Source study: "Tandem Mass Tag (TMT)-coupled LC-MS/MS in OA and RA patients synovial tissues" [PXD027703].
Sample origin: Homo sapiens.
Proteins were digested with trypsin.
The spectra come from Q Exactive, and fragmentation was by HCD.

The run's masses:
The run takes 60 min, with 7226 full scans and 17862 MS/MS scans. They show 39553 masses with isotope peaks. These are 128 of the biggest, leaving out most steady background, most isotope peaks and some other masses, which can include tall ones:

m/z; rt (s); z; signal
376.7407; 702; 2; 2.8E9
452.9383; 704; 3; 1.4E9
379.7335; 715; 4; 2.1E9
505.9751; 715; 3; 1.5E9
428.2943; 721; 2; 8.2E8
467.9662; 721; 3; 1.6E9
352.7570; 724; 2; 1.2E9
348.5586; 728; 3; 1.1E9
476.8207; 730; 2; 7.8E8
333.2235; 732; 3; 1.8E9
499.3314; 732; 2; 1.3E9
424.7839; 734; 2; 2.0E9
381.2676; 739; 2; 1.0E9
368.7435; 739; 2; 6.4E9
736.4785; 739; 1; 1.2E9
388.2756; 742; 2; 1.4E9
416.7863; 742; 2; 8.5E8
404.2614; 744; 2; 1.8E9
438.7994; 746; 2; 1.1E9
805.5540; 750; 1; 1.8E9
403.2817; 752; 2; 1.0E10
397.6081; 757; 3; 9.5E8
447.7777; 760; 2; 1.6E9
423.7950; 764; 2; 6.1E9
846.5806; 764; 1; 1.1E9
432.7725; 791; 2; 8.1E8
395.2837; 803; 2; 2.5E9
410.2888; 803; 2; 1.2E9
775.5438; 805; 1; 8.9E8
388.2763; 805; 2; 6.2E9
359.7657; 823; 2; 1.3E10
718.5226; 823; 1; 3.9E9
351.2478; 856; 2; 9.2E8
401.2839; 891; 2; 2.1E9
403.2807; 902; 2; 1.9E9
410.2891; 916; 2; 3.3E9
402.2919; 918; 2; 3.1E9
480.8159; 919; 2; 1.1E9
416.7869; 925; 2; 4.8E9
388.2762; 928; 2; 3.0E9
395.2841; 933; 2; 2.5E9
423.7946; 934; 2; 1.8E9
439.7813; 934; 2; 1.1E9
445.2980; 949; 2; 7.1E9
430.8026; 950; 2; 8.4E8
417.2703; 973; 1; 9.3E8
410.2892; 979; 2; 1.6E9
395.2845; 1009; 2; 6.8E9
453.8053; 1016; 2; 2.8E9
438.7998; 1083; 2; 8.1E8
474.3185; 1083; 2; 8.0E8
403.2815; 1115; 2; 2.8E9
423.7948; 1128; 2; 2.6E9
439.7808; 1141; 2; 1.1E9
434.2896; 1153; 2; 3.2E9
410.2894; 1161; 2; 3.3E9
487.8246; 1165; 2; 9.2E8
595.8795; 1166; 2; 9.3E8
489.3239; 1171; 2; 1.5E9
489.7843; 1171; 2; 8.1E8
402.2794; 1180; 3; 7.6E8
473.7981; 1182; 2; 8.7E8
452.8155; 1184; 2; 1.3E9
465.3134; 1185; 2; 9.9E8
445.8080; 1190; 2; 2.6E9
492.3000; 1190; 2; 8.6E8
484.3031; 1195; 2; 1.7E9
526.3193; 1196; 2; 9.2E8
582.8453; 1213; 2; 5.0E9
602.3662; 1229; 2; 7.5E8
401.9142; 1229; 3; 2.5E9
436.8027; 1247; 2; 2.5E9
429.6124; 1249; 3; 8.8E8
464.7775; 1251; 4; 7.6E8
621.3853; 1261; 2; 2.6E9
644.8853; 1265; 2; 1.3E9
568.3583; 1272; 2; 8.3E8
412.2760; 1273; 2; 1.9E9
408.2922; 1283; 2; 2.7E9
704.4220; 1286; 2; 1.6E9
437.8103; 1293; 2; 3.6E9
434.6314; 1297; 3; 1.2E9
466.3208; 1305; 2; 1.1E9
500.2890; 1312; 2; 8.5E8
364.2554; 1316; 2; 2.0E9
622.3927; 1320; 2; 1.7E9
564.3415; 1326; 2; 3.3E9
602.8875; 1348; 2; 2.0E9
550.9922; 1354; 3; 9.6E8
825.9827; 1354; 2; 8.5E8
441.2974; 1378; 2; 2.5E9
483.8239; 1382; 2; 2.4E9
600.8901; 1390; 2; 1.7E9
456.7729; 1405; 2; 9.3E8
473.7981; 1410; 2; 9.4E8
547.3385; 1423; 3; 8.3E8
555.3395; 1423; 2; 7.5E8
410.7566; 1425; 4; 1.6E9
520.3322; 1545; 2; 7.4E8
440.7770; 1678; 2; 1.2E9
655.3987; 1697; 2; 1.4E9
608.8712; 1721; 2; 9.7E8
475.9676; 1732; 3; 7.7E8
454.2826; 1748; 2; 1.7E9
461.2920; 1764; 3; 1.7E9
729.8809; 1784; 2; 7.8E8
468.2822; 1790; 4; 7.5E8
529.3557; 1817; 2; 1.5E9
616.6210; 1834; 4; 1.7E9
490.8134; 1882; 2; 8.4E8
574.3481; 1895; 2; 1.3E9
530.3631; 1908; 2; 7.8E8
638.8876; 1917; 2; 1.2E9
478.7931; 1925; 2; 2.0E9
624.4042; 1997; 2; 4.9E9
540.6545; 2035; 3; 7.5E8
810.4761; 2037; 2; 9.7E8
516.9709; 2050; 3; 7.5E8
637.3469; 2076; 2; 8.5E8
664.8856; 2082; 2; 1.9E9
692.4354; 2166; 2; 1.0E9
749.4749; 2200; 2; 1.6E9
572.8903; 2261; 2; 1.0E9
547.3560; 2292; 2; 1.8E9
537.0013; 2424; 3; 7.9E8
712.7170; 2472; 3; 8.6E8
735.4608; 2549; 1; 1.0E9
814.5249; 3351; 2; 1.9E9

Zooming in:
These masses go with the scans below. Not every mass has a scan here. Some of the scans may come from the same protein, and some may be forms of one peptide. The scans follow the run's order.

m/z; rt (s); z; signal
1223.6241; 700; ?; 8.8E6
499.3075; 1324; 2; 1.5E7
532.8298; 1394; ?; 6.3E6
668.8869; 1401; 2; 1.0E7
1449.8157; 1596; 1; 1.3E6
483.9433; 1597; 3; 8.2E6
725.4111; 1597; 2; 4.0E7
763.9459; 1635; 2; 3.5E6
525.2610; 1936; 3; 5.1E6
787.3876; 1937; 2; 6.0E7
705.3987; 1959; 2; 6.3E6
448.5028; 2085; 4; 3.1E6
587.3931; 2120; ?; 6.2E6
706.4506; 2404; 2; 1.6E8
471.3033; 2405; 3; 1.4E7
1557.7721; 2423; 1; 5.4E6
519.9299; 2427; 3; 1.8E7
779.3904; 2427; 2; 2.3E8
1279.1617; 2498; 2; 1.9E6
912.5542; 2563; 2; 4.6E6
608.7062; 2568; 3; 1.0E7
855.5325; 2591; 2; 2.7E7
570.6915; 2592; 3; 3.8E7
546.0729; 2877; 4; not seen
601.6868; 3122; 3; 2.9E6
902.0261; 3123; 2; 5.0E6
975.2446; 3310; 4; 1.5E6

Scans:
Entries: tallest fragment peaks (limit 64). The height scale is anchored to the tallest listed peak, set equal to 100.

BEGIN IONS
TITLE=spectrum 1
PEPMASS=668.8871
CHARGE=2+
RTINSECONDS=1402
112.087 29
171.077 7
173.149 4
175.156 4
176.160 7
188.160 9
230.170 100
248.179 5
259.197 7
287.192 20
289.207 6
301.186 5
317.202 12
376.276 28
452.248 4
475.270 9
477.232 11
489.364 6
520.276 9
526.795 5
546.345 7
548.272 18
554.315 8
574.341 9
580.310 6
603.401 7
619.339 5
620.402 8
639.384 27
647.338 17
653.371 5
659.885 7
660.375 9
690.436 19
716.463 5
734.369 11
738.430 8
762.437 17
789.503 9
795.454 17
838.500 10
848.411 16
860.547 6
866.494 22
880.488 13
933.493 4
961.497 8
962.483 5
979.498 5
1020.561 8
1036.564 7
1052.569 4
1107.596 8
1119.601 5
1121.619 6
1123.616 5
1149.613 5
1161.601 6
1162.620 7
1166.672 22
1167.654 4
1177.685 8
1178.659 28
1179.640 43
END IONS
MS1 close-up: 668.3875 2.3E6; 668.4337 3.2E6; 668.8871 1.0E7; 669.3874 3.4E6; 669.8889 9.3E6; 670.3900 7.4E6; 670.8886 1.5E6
ID: [TMT6plex]-SC[Carbamidomethyl]AVSNLK[TMT6plex]
Conf.: 0.99
From: Mitochondrial 10-formyltetrahydrofolate dehydrogenase (ALDH1L2, Q3SY69)
Annotation: 230.170 -> tag ion | 376.276 -> y1 | 690.436 -> y4 | 548.272 -> b3 | 647.338 -> b4 | 848.411 -> b6 | 317.202 -> b1 | 477.232 -> b2 | 734.369 -> b5 | 520.276 -> a3 | 660.375 -> precursor-NH3^2+ | 789.503 -> y5 | 961.497 -> b7 | 1020.561 -> y7 | 603.401 -> y3 | 659.885 -> precursor-H2O^2+ | 860.547 -> y6 | 289.207 -> a1 | 489.364 -> y2 | 619.339 -> a4

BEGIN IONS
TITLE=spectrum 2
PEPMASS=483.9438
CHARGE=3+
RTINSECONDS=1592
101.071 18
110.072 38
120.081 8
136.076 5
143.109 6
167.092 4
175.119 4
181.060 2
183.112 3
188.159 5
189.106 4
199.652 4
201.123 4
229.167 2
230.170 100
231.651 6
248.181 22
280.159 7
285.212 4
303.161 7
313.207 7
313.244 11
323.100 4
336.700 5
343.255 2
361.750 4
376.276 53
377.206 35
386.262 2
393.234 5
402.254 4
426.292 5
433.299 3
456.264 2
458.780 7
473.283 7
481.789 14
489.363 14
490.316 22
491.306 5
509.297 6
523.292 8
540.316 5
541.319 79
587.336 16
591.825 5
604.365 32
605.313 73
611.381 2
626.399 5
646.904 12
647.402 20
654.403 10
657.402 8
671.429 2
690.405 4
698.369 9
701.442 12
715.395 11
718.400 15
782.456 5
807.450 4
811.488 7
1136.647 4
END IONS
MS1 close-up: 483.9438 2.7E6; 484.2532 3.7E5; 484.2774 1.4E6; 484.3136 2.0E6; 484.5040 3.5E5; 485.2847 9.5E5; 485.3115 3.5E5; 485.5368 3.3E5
ID: [TMT6plex]-M[Oxidation]LDLQNNK[TMT6plex]
Conf.: 0.99
From: Asporin (ASPN, Q9BXN1)
Annotation: 230.170 -> tag ion | 541.319 -> b3-CH4SO | 605.313 -> b3 | 376.276 -> y1 | 377.206 -> b1 | 604.365 -> y3 | 490.316 -> y2 | 101.071 -> immonium Q | 587.336 -> y3-NH3 | 718.400 -> b4 | 715.395 -> y4-NH3 | 654.403 -> b4-CH4SO | 473.283 -> y2-NH3 | 426.292 -> b2-CH4SO | 782.456 -> b5-CH4SO | 690.405 -> a4

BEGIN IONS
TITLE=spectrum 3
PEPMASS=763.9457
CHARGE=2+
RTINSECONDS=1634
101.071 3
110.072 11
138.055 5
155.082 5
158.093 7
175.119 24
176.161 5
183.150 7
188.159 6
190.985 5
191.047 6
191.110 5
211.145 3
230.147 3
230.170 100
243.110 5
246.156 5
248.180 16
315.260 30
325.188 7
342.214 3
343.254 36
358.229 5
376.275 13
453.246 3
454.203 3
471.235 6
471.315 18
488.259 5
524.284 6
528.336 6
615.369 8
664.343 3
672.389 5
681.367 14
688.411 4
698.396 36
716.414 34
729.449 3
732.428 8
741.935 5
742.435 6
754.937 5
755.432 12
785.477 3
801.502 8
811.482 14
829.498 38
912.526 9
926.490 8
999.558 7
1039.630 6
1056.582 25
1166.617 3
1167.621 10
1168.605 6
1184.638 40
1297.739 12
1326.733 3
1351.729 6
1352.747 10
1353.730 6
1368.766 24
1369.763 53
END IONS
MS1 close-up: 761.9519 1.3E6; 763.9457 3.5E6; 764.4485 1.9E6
ID: [TMT6plex]-IQGSTIPINQAR
Conf.: 0.99
From: Mitochondrial 10-formyltetrahydrofolate dehydrogenase (ALDH1L2, Q3SY69) (or a close relative)
Annotation: 230.170 -> tag ion | 1184.638 -> y11 | 829.498 -> b6 | 698.396 -> y6 | 343.254 -> b1 | 716.414 -> b5 | 315.260 -> a1 | 1056.582 -> y10 | 175.119 -> y1 | 471.315 -> b2 | 811.482 -> y7 | 681.367 -> y6-NH3 | 755.432 -> precursor-NH3^2+ | 1167.621 -> y11-NH3 | 912.526 -> y8 | 615.369 -> b4 | 801.502 -> a6 | 325.188 -> internal-PIN | 183.150 -> internal-IP-CO | 999.558 -> y9 | 158.093 -> y1-NH3 | 528.336 -> b3 | 1039.630 -> b8 | 524.284 -> internal-PINQA | 471.235 -> y4-NH3 | 488.259 -> y4 | 754.937 -> precursor-H2O^2+ | 243.110 -> internal-NQ | 246.156 -> y2 | 211.145 -> internal-IP | 1166.617 -> y11-H2O | 101.071 -> immonium Q | 453.246 -> internal-PINQ

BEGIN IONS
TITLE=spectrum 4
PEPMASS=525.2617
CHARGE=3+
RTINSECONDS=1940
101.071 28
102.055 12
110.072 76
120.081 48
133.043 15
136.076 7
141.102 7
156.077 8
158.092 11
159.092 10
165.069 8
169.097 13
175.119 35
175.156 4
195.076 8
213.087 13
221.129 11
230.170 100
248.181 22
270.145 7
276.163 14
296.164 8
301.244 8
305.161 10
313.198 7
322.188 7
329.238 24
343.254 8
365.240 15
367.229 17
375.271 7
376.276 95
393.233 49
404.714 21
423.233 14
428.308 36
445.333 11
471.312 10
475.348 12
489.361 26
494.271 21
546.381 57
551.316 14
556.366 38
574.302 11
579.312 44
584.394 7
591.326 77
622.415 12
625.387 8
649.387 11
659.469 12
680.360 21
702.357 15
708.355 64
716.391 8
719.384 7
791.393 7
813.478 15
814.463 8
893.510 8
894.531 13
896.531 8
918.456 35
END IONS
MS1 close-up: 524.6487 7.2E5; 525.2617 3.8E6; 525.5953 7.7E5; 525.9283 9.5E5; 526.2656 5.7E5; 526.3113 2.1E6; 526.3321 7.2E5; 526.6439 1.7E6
ID: [TMT6plex]-YWEM[Oxidation]QPATFR
Conf.: 0.99
From: Asporin (ASPN, Q9BXN1)
Annotation: 230.170 -> tag ion | 591.326 -> y5 | 708.355 -> b3 | 393.233 -> b1 | 120.081 -> immonium F | 579.312 -> b2 | 175.119 -> y1 | 101.071 -> immonium Q | 680.360 -> a3 | 494.271 -> y4 | 702.357 -> y6-NH3 | 365.240 -> a1 | 423.233 -> y3 | 551.316 -> a2 | 102.055 -> immonium E | 158.092 -> y1-NH3 | 574.302 -> y5-NH3 | 159.092 -> immonium W | 305.161 -> y2-NH3 | 296.164 -> y5^2+ | 270.145 -> internal-PAT | 322.188 -> y2 | 719.384 -> y6 | 791.393 -> b4-CH4SO | 136.076 -> immonium Y

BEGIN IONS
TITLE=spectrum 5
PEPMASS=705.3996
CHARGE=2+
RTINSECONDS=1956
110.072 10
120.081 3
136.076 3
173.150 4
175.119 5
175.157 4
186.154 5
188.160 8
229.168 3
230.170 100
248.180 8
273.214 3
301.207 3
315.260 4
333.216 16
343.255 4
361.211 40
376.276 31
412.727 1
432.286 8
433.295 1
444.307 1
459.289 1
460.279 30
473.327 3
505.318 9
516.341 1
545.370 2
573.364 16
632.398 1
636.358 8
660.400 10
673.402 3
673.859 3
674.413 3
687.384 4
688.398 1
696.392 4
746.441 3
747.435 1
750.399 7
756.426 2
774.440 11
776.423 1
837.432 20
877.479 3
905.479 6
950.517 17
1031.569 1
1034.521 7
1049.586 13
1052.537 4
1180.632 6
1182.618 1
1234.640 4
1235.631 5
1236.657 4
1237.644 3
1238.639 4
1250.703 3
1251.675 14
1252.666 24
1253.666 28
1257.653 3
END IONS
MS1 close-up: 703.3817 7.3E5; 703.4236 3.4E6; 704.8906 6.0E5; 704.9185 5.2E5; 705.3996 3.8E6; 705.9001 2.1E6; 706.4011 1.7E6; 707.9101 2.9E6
ID: [TMT6plex]-MVLSNMEK[TMT6plex]
Conf.: 0.99
From: Inositol monophosphatase 1 (IMPA1, P29218)
Annotation: 230.170 -> tag ion | 361.211 -> b1 | 376.276 -> y1 | 460.279 -> b2 | 837.432 -> y5 | 950.517 -> y6 | 573.364 -> b3 | 333.216 -> a1 | 1049.586 -> y7 | 774.440 -> b5 | 660.400 -> b4 | 505.318 -> y2 | 432.286 -> a2 | 636.358 -> y3 | 1034.521 -> b7 | 750.399 -> y4 | 905.479 -> b6 | 696.392 -> precursor-H2O^2+ | 746.441 -> a5 | 877.479 -> a6 | 545.370 -> a3 | 756.426 -> b5-H2O | 1031.569 -> y7-H2O | 632.398 -> a4

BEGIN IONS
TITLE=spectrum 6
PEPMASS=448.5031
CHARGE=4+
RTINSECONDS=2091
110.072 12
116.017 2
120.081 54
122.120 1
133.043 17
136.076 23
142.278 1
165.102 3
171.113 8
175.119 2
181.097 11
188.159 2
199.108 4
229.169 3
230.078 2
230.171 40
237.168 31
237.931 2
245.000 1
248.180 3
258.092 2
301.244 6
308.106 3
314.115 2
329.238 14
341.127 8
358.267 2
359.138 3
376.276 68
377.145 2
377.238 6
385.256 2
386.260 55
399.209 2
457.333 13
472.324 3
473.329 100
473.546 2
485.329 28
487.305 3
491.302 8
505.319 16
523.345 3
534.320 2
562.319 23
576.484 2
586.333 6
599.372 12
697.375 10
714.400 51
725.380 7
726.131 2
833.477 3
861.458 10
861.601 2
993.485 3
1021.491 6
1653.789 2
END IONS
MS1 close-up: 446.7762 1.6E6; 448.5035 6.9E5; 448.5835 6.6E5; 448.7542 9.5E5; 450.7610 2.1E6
ID: [TMT6plex]-VGVNDFC[Carbamidomethyl]PTVPK[TMT6plex]
Conf.: 0.99
From: Asporin (ASPN, Q9BXN1)
Annotation: 473.329 -> y2 | 376.276 -> y1 | 386.260 -> b2 | 120.081 -> immonium F | 714.400 -> b5 | 230.171 -> tag ion | 237.168 -> y2^2+ | 485.329 -> b3 | 133.043 -> immonium C(cam) | 329.238 -> b1 | 457.333 -> a3 | 599.372 -> b4 | 181.097 -> internal-PT-H2O | 697.375 -> b5-NH3 | 341.127 -> internal-C[Carbamidomethyl]PT-H2O | 171.113 -> internal-PT-CO | 1021.491 -> b7 | 377.238 -> y5-NH3^2+ | 301.244 -> a1 | 199.108 -> internal-PT | 308.106 -> internal-FC[Carbamidomethyl] | 359.138 -> internal-C[Carbamidomethyl]PT | 377.145 -> internal-NDF | 258.092 -> internal-C[Carbamidomethyl]P | 358.267 -> a2 | 230.078 -> internal-ND

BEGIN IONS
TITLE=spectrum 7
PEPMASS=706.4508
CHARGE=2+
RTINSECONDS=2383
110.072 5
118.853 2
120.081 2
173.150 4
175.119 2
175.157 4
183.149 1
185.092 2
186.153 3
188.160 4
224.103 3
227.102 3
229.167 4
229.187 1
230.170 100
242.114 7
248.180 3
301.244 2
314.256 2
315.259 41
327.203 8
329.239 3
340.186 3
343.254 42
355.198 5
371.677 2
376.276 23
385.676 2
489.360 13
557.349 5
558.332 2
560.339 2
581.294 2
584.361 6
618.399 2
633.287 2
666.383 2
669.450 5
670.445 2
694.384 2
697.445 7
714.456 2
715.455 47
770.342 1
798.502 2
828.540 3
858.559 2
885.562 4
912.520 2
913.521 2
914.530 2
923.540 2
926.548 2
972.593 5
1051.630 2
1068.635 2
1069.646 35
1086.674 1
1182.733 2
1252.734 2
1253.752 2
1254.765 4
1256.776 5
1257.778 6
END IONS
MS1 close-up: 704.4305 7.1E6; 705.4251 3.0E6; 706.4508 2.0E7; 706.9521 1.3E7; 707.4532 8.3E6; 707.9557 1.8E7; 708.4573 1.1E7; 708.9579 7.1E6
ID: [TMT6plex]-IPSGLPELK[TMT6plex]
Conf.: 0.99
From: Asporin (ASPN, Q9BXN1)
Annotation: 230.170 -> tag ion | 715.455 -> y4 | 343.254 -> b1 | 315.259 -> a1 | 1069.646 -> y8 | 376.276 -> y1 | 489.360 -> y2 | 697.445 -> b5 | 242.114 -> internal-PSG | 584.361 -> b4 | 669.450 -> a5 | 972.593 -> y7 | 355.198 -> internal-PSGL | 885.562 -> y6 | 224.103 -> internal-PSG-H2O | 227.102 -> internal-PE | 828.540 -> y5 | 340.186 -> internal-LPE | 581.294 -> internal-PSGLPE | 923.540 -> b7 | 618.399 -> y3 | 1051.630 -> y8-H2O | 185.092 -> internal-PS

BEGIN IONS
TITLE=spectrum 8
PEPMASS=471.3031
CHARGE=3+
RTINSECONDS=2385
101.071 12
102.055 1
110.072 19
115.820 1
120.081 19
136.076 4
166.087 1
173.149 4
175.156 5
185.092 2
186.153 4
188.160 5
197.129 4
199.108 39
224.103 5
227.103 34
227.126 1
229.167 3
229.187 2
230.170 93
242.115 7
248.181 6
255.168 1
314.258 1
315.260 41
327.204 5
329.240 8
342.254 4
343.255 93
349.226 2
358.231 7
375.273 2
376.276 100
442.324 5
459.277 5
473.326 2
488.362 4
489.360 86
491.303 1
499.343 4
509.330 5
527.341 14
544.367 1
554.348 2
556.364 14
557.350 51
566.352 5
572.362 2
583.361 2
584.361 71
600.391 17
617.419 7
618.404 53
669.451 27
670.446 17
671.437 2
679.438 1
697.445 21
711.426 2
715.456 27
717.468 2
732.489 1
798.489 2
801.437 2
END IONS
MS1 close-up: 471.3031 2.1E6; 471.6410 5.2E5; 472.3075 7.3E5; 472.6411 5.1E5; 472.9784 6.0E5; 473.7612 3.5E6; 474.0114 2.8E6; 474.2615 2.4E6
Same neutral mass as scan 7, in a different charge state and at about the same time. Recurring here: that scan's b1, b4, b5, y1, y2, y3 and y4.
ID: [TMT6plex]-IPSGLPELK[TMT6plex]
Conf.: 0.99
From: Asporin (ASPN, Q9BXN1)
Annotation: 376.276 -> y1 | 230.170 -> tag ion | 343.255 -> b1 | 489.360 -> y2 | 584.361 -> b4 | 618.404 -> y3 | 315.260 -> a1 | 199.108 -> internal-PE-CO | 227.103 -> internal-PE | 715.456 -> y4 | 669.451 -> a5 | 697.445 -> b5 | 600.391 -> y3-H2O | 556.364 -> a4 | 527.341 -> b3 | 358.231 -> y4^2+ | 242.115 -> internal-PSG | 509.330 -> b3-H2O | 566.352 -> b4-H2O | 224.103 -> internal-PSG-H2O | 499.343 -> a3 | 185.092 -> internal-PS | 349.226 -> y4-H2O^2+ | 102.055 -> immonium E | 679.438 -> b5-H2O

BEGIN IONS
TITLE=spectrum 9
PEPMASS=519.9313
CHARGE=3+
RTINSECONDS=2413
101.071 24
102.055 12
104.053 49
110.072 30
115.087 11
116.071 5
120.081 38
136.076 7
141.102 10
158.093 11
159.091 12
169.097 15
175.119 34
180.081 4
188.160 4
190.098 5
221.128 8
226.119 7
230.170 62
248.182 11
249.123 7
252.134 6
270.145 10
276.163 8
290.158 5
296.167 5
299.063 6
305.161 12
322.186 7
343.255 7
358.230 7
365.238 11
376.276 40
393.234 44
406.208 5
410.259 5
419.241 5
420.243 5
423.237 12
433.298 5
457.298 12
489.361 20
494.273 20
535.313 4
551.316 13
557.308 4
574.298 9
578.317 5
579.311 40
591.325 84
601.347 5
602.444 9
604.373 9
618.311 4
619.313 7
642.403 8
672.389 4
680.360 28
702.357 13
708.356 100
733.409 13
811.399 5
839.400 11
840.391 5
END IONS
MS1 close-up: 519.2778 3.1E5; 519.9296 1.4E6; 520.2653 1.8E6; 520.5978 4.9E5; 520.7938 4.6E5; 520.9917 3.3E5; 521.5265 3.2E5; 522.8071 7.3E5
Relative to scan 4, the neutral mass is about 15.99 Da lighter. Shared peaks include scan 4's b2, b3, y1, y2, y3, y4, y5 and y5^2+.
ID: [TMT6plex]-YWEMQPATFR
Conf.: 0.99
From: Asporin (ASPN, Q9BXN1)
Annotation: 708.356 -> b3 | 591.325 -> y5 | 230.170 -> tag ion | 104.053 -> immonium M | 393.234 -> b1 | 579.311 -> b2 | 120.081 -> immonium F | 175.119 -> y1 | 680.360 -> a3 | 101.071 -> immonium Q | 494.273 -> y4 | 169.097 -> internal-PA | 702.357 -> y6-NH3 | 551.316 -> a2 | 423.237 -> y3 | 102.055 -> immonium E | 159.091 -> immonium W | 305.161 -> y2-NH3 | 839.400 -> b4 | 158.093 -> y1-NH3 | 365.238 -> a1 | 270.145 -> internal-PAT | 141.102 -> internal-PA-CO | 574.298 -> y5-NH3 | 221.128 -> internal-TF-CO | 136.076 -> immonium Y | 322.186 -> y2 | 226.119 -> internal-QP | 249.123 -> internal-TF | 252.134 -> internal-PAT-H2O | 406.208 -> y3-NH3 | 296.167 -> y5^2+ | 811.399 -> a4

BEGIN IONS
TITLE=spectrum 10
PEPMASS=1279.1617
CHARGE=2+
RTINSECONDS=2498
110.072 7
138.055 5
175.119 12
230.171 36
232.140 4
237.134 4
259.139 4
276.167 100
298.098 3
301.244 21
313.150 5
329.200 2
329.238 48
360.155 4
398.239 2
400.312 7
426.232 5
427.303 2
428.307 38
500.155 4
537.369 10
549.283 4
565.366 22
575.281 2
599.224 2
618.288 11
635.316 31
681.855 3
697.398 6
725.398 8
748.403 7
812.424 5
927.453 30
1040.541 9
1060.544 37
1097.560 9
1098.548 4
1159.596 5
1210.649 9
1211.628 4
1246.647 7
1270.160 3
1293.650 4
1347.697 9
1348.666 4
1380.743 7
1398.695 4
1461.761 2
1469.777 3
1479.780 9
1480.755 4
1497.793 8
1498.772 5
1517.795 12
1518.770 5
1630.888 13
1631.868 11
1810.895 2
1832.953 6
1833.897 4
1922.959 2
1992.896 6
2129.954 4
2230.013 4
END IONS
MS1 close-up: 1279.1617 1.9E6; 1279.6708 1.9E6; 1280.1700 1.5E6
ID: [TMT6plex]-VVHC[Carbamidomethyl]SDLGLTSVPTNIPFDTR
Conf.: 0.90
From: Asporin (ASPN, Q9BXN1)
Annotation: 276.167 -> y2 | 329.238 -> b1 | 428.307 -> b2 | 1060.544 -> y9 | 230.171 -> tag ion | 635.316 -> y5 | 927.453 -> b6 | 565.366 -> b3 | 301.244 -> a1 | 1630.888 -> y15 | 1517.795 -> y14 | 175.119 -> y1 | 618.288 -> y5-NH3 | 537.369 -> a3 | 1347.697 -> y12 | 1040.541 -> b7 | 1097.560 -> b8 | 1479.780 -> b12-H2O | 1210.649 -> b9 | 1497.793 -> b12 | 725.398 -> b4 | 1246.647 -> y11 | 400.312 -> a2 | 110.072 -> immonium H | 748.403 -> y6 | 1832.953 -> y17 | 697.398 -> a4 | 313.150 -> internal-PTN | 812.424 -> b5 | 426.232 -> internal-PTNI | 360.155 -> internal-PFD | 259.139 -> y2-NH3 | 237.134 -> internal-VH | 500.155 -> internal-HC[Carbamidomethyl]SD | 298.098 -> internal-HC[Carbamidomethyl] | 1270.160 -> precursor-H2O^2+

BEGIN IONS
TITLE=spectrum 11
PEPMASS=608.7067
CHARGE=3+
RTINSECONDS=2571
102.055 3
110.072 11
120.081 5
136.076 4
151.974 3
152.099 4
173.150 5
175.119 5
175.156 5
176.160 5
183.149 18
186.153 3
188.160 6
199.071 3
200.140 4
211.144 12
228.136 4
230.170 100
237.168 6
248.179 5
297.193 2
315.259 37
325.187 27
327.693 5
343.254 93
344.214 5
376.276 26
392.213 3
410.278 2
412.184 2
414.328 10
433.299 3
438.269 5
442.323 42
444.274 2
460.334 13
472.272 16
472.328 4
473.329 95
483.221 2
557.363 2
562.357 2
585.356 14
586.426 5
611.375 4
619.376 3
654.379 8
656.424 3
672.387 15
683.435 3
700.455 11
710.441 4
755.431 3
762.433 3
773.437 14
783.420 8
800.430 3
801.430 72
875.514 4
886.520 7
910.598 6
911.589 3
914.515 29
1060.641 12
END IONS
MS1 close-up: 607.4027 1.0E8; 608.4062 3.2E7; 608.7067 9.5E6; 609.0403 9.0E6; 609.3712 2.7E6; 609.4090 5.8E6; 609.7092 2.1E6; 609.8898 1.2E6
ID: [TMT6plex]-NQLSEIPLNLPK[TMT6plex]
Conf.: 0.99
From: Asporin (ASPN, Q9BXN1)
Annotation: 230.170 -> tag ion | 473.329 -> y2 | 801.430 -> b5 | 914.515 -> b6 | 325.187 -> internal-PLN | 376.276 -> y1 | 472.272 -> b2 | 672.387 -> b4 | 773.437 -> a5 | 585.356 -> b3 | 700.455 -> y4 | 783.420 -> b5-H2O | 654.379 -> b4-H2O | 886.520 -> a6 | 910.598 -> y6 | 237.168 -> y2^2+ | 438.269 -> internal-IPLN | 344.214 -> b1 | 611.375 -> y9-H2O^2+ | 102.055 -> immonium E | 683.435 -> y4-NH3 | 557.363 -> a3 | 444.274 -> a2

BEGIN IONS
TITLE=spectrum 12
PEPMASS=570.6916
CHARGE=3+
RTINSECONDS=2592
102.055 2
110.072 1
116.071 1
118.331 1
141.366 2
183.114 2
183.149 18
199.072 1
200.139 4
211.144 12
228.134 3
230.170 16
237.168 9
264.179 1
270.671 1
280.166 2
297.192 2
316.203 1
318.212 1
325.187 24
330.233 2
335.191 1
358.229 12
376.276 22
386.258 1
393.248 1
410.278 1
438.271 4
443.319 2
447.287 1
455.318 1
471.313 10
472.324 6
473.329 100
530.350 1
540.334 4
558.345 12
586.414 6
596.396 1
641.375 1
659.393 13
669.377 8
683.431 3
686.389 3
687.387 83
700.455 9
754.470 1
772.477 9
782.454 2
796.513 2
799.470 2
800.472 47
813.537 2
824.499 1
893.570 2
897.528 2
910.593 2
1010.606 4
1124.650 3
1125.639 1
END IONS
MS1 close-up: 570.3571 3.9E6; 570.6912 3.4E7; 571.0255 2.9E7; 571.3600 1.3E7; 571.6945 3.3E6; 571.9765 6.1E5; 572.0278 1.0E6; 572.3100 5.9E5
Against scan 11, this peptide measures about 114.05 Da lighter. The peaks in common include that scan's y1, y2, y2^2+, y4 and y6. Moved by the same mass: that scan's b2 to 358.229 (b1 here), b3 to 471.313 (b2 here), b4 to 558.345 (b3 here), b5 to 687.387 (b4 here), b6 to 800.472 (b5 here).
ID: [TMT6plex]-QLSEIPLNLPK[TMT6plex]
Conf.: 0.99
From: Asporin (ASPN, Q9BXN1)
Annotation: 473.329 -> y2 | 687.387 -> b4 | 800.472 -> b5 | 325.187 -> internal-PLN | 376.276 -> y1 | 183.149 -> internal-IP-CO | 230.170 -> tag ion | 659.393 -> a4 | 558.345 -> b3 | 358.229 -> b1 | 211.144 -> internal-IP | 471.313 -> b2 | 237.168 -> y2^2+ | 700.455 -> y4 | 772.477 -> a5 | 669.377 -> b4-H2O | 586.414 -> y3 | 200.139 -> internal-LN-CO | 540.334 -> b3-H2O | 438.271 -> internal-IPLN | 1010.606 -> b7 | 228.134 -> internal-LN | 683.431 -> y4-NH3 | 1124.650 -> b8 | 910.593 -> y6 | 330.233 -> a1 | 813.537 -> y5 | 796.513 -> y5-NH3 | 782.454 -> b5-H2O | 897.528 -> b6 | 102.055 -> immonium E | 893.570 -> y6-NH3 | 443.319 -> a2 | 530.350 -> a3 | 447.287 -> y6-NH3^2+ | 455.318 -> y2-H2O

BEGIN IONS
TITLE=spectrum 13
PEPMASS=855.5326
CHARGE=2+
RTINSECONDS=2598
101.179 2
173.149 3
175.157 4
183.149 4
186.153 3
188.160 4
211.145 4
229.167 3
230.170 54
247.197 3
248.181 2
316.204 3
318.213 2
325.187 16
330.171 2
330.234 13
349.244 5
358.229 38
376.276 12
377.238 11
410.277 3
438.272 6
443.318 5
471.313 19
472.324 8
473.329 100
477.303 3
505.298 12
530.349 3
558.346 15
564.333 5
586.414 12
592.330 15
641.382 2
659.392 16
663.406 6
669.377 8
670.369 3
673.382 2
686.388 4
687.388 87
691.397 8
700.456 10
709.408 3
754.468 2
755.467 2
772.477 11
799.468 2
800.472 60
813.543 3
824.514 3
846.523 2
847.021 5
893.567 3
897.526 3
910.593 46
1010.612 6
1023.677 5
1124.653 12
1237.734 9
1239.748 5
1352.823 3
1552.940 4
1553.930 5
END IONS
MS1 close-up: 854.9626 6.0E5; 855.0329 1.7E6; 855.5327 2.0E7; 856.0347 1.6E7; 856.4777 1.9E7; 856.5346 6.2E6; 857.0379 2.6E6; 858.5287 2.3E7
Same neutral mass as scan 12, at another charge and at about the same time. Recurring here: that scan's b7, b8, y1, y2, y3, y4, y5 and y6.
ID: [TMT6plex]-QLSEIPLNLPK[TMT6plex]
Conf.: 0.99
From: Asporin (ASPN, Q9BXN1)
Annotation: 473.329 -> y2 | 687.388 -> b4 | 800.472 -> b5 | 230.170 -> tag ion | 910.593 -> y6 | 358.229 -> b1 | 471.313 -> b2 | 659.392 -> a4 | 325.187 -> internal-PLN | 558.346 -> b3 | 330.234 -> a1 | 376.276 -> y1 | 586.414 -> y3 | 1124.653 -> b8 | 772.477 -> a5 | 700.456 -> y4 | 1237.734 -> b9 | 669.377 -> b4-H2O | 438.272 -> internal-IPLN | 1010.612 -> b7 | 443.318 -> a2 | 847.021 -> precursor-NH3^2+ | 1239.748 -> y9 | 1023.677 -> y7 | 211.145 -> internal-IP | 183.149 -> internal-IP-CO | 893.567 -> y6-NH3 | 897.526 -> b6 | 813.543 -> y5 | 530.349 -> a3 | 846.523 -> precursor-H2O^2+

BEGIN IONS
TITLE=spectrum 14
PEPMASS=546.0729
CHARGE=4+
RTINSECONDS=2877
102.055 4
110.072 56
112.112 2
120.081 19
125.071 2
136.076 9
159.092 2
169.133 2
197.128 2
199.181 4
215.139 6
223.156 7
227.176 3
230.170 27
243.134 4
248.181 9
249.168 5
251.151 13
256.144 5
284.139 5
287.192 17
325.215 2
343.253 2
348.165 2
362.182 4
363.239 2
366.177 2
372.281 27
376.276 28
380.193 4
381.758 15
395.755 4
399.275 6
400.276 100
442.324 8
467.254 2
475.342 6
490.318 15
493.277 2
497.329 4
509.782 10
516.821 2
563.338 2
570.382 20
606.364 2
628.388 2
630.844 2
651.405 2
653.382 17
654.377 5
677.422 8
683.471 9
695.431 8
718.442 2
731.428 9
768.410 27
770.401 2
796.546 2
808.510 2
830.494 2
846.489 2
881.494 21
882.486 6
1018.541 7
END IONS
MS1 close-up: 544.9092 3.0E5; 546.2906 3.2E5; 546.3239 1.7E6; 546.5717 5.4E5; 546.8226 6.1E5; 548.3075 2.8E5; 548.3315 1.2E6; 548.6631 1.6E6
ID: [TMT6plex]-GLPPTLLELHLDYNK[TMT6plex]
Conf.: 0.99
From: Asporin (ASPN, Q9BXN1)
Annotation: 400.276 -> b2 | 110.072 -> immonium H | 376.276 -> y1 | 768.410 -> y4 | 230.170 -> tag ion | 372.281 -> a2 | 881.494 -> y5 | 653.382 -> y3 | 287.192 -> b1 | 490.318 -> y2 | 251.151 -> internal-LH | 509.782 -> y6^2+ | 136.076 -> immonium Y | 695.431 -> b5 | 677.422 -> b5-H2O | 223.156 -> internal-LH-CO | 215.139 -> internal-TL | 243.134 -> internal-LE | 102.055 -> immonium E | 497.329 -> b3 | 380.193 -> internal-ELH | 199.181 -> internal-LL-CO | 362.182 -> internal-ELH-H2O | 227.176 -> internal-LL | 493.277 -> internal-LELH | 630.844 -> y8^2+ | 366.177 -> internal-HLD | 197.128 -> internal-TL-H2O | 808.510 -> b6 | 846.489 -> b13^2+

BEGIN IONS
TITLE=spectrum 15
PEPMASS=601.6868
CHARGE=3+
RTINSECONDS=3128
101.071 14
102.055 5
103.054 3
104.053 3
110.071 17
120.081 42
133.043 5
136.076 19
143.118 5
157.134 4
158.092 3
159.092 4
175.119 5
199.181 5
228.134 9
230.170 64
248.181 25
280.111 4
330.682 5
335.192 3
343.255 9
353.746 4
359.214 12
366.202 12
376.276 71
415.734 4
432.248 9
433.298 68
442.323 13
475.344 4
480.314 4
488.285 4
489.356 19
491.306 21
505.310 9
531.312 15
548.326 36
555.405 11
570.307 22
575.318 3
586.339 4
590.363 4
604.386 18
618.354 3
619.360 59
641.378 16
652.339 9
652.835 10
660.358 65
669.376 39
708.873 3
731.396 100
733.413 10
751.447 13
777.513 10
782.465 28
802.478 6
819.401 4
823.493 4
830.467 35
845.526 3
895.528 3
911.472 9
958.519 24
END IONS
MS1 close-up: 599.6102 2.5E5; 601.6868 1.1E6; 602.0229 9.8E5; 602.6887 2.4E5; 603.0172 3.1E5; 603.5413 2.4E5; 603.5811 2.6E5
ID: [TMT6plex]-AMVEAVQLIADGK[TMT6plex]
Conf.: 0.99
From: Mitochondrial 10-formyltetrahydrofolate dehydrogenase (ALDH1L2, Q3SY69)
Annotation: 731.396 -> b5 | 376.276 -> y1 | 433.298 -> y2 | 660.358 -> b4 | 230.170 -> tag ion | 619.360 -> y4 | 548.326 -> y3 | 830.467 -> b6 | 958.519 -> b7 | 531.312 -> b3 | 101.071 -> immonium Q | 228.134 -> internal-VQ | 432.248 -> b2 | 102.055 -> immonium E | 104.053 -> immonium M | 845.526 -> y6
Likely co-fragmented peptide: [TMT6plex]-EPNVLIC[Carbamidomethyl]FIDK[TMT6plex]/3 at m/z 602.68, with 491.306 -> y2 | 570.307 -> b3 | 604.386 -> y3 | 669.376 -> b4 | 782.465 -> b5

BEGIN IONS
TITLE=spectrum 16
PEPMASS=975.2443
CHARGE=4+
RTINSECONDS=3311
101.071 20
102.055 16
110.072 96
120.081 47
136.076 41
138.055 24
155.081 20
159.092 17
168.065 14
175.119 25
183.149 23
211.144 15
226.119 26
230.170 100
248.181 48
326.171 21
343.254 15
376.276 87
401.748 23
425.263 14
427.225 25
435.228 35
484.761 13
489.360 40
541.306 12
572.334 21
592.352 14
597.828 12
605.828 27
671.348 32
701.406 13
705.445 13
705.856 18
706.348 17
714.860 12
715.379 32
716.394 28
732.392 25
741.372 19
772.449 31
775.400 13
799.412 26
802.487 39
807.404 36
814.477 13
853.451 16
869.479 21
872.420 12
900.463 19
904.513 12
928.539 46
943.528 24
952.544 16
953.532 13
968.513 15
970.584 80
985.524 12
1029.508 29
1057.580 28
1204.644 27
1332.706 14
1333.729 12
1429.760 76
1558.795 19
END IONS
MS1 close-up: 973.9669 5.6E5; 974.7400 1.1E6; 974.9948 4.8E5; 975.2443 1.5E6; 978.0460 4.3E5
ID: [TMT6plex]-GM[Oxidation]NALHVLEMSANPLDNNGIEPGAFEGVTVFHIR picked at isotope +3
Conf.: 0.98
From: Asporin (ASPN, Q9BXN1)
Annotation: 230.170 -> tag ion | 110.072 -> immonium H | 1429.760 -> y13 | 120.081 -> immonium F | 928.539 -> y8 | 807.404 -> b13^2+ | 435.228 -> b6^2+ | 671.348 -> b10^2+ | 715.379 -> y13^2+ | 772.449 -> y6 | 1057.580 -> y9 | 1204.644 -> y10 | 605.828 -> b9^2+ | 799.412 -> y22^3+ | 226.119 -> internal-PGA | 732.392 -> b5 | 175.119 -> y1 | 183.149 -> internal-PL-CO | 572.334 -> y4 | 326.171 -> internal-PLD | 155.081 -> internal-PG | 741.372 -> b12-H2O^2+ | 1558.795 -> y14 | 705.856 -> b11-H2O^2+ | 706.348 -> b11-NH3^2+ | 102.055 -> immonium E | 968.513 -> b7 | 211.144 -> internal-PL | 425.263 -> y3 | 1332.706 -> y12 | 484.761 -> b7^2+ | 541.306 -> b8^2+ | 714.860 -> b11^2+

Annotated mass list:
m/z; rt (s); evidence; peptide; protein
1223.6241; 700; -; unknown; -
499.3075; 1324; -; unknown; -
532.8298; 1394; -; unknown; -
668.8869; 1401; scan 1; [TMT6plex]-SC[Carbamidomethyl]AVSNLK[TMT6plex]; ALDH1L2
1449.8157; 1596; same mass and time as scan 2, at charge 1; [TMT6plex]-M[Oxidation]LDLQNNK[TMT6plex]; ASPN
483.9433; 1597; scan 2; [TMT6plex]-M[Oxidation]LDLQNNK[TMT6plex]; ASPN
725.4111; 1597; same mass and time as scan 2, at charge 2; [TMT6plex]-M[Oxidation]LDLQNNK[TMT6plex]; ASPN
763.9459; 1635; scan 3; [TMT6plex]-IQGSTIPINQAR; ALDH1L2 (or a close relative)
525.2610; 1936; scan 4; [TMT6plex]-YWEM[Oxidation]QPATFR; ASPN
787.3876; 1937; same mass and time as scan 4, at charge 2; [TMT6plex]-YWEM[Oxidation]QPATFR; ASPN
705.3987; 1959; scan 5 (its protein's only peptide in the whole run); [TMT6plex]-MVLSNMEK[TMT6plex]; IMPA1 (rests on one peptide)
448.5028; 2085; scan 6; [TMT6plex]-VGVNDFC[Carbamidomethyl]PTVPK[TMT6plex]; ASPN
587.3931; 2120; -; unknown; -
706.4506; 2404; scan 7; [TMT6plex]-IPSGLPELK[TMT6plex]; ASPN
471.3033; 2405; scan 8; [TMT6plex]-IPSGLPELK[TMT6plex]; ASPN
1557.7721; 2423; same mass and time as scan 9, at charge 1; [TMT6plex]-YWEMQPATFR; ASPN
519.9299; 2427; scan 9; [TMT6plex]-YWEMQPATFR; ASPN
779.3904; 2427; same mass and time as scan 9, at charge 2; [TMT6plex]-YWEMQPATFR; ASPN
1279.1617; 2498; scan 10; [TMT6plex]-VVHC[Carbamidomethyl]SDLGLTSVPTNIPFDTR; ASPN
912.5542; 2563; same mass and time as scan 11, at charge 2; [TMT6plex]-NQLSEIPLNLPK[TMT6plex]; ASPN
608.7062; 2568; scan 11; [TMT6plex]-NQLSEIPLNLPK[TMT6plex]; ASPN
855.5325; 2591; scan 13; [TMT6plex]-QLSEIPLNLPK[TMT6plex]; ASPN
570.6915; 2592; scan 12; [TMT6plex]-QLSEIPLNLPK[TMT6plex]; ASPN
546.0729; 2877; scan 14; [TMT6plex]-GLPPTLLELHLDYNK[TMT6plex]; ASPN
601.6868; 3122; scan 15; [TMT6plex]-AMVEAVQLIADGK[TMT6plex]; ALDH1L2
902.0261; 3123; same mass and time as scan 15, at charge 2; [TMT6plex]-AMVEAVQLIADGK[TMT6plex]; ALDH1L2
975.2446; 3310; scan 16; [TMT6plex]-GM[Oxidation]NALHVLEMSANPLDNNGIEPGAFEGVTVFHIR picked at isotope +3; ASPN

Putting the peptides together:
- Scans 1, 3 and 15: 3 peptides of Mitochondrial 10-formyltetrahydrofolate dehydrogenase (ALDH1L2, Q3SY69). These scans cover residues 197-209, 561-572 and 682-689 of its 923 residues. 1 of the peptides could also come from a close relative.
- Scans 2, 4, 6, 7, 8, 9, 10, 11, 12, 13, 14 and 16: 9 peptides of Asporin (ASPN, Q9BXN1). These scans cover residues 85-113, 160-171, 193-226, 238-252, 304-312, 327-338 and 356-365 of its 380 residues.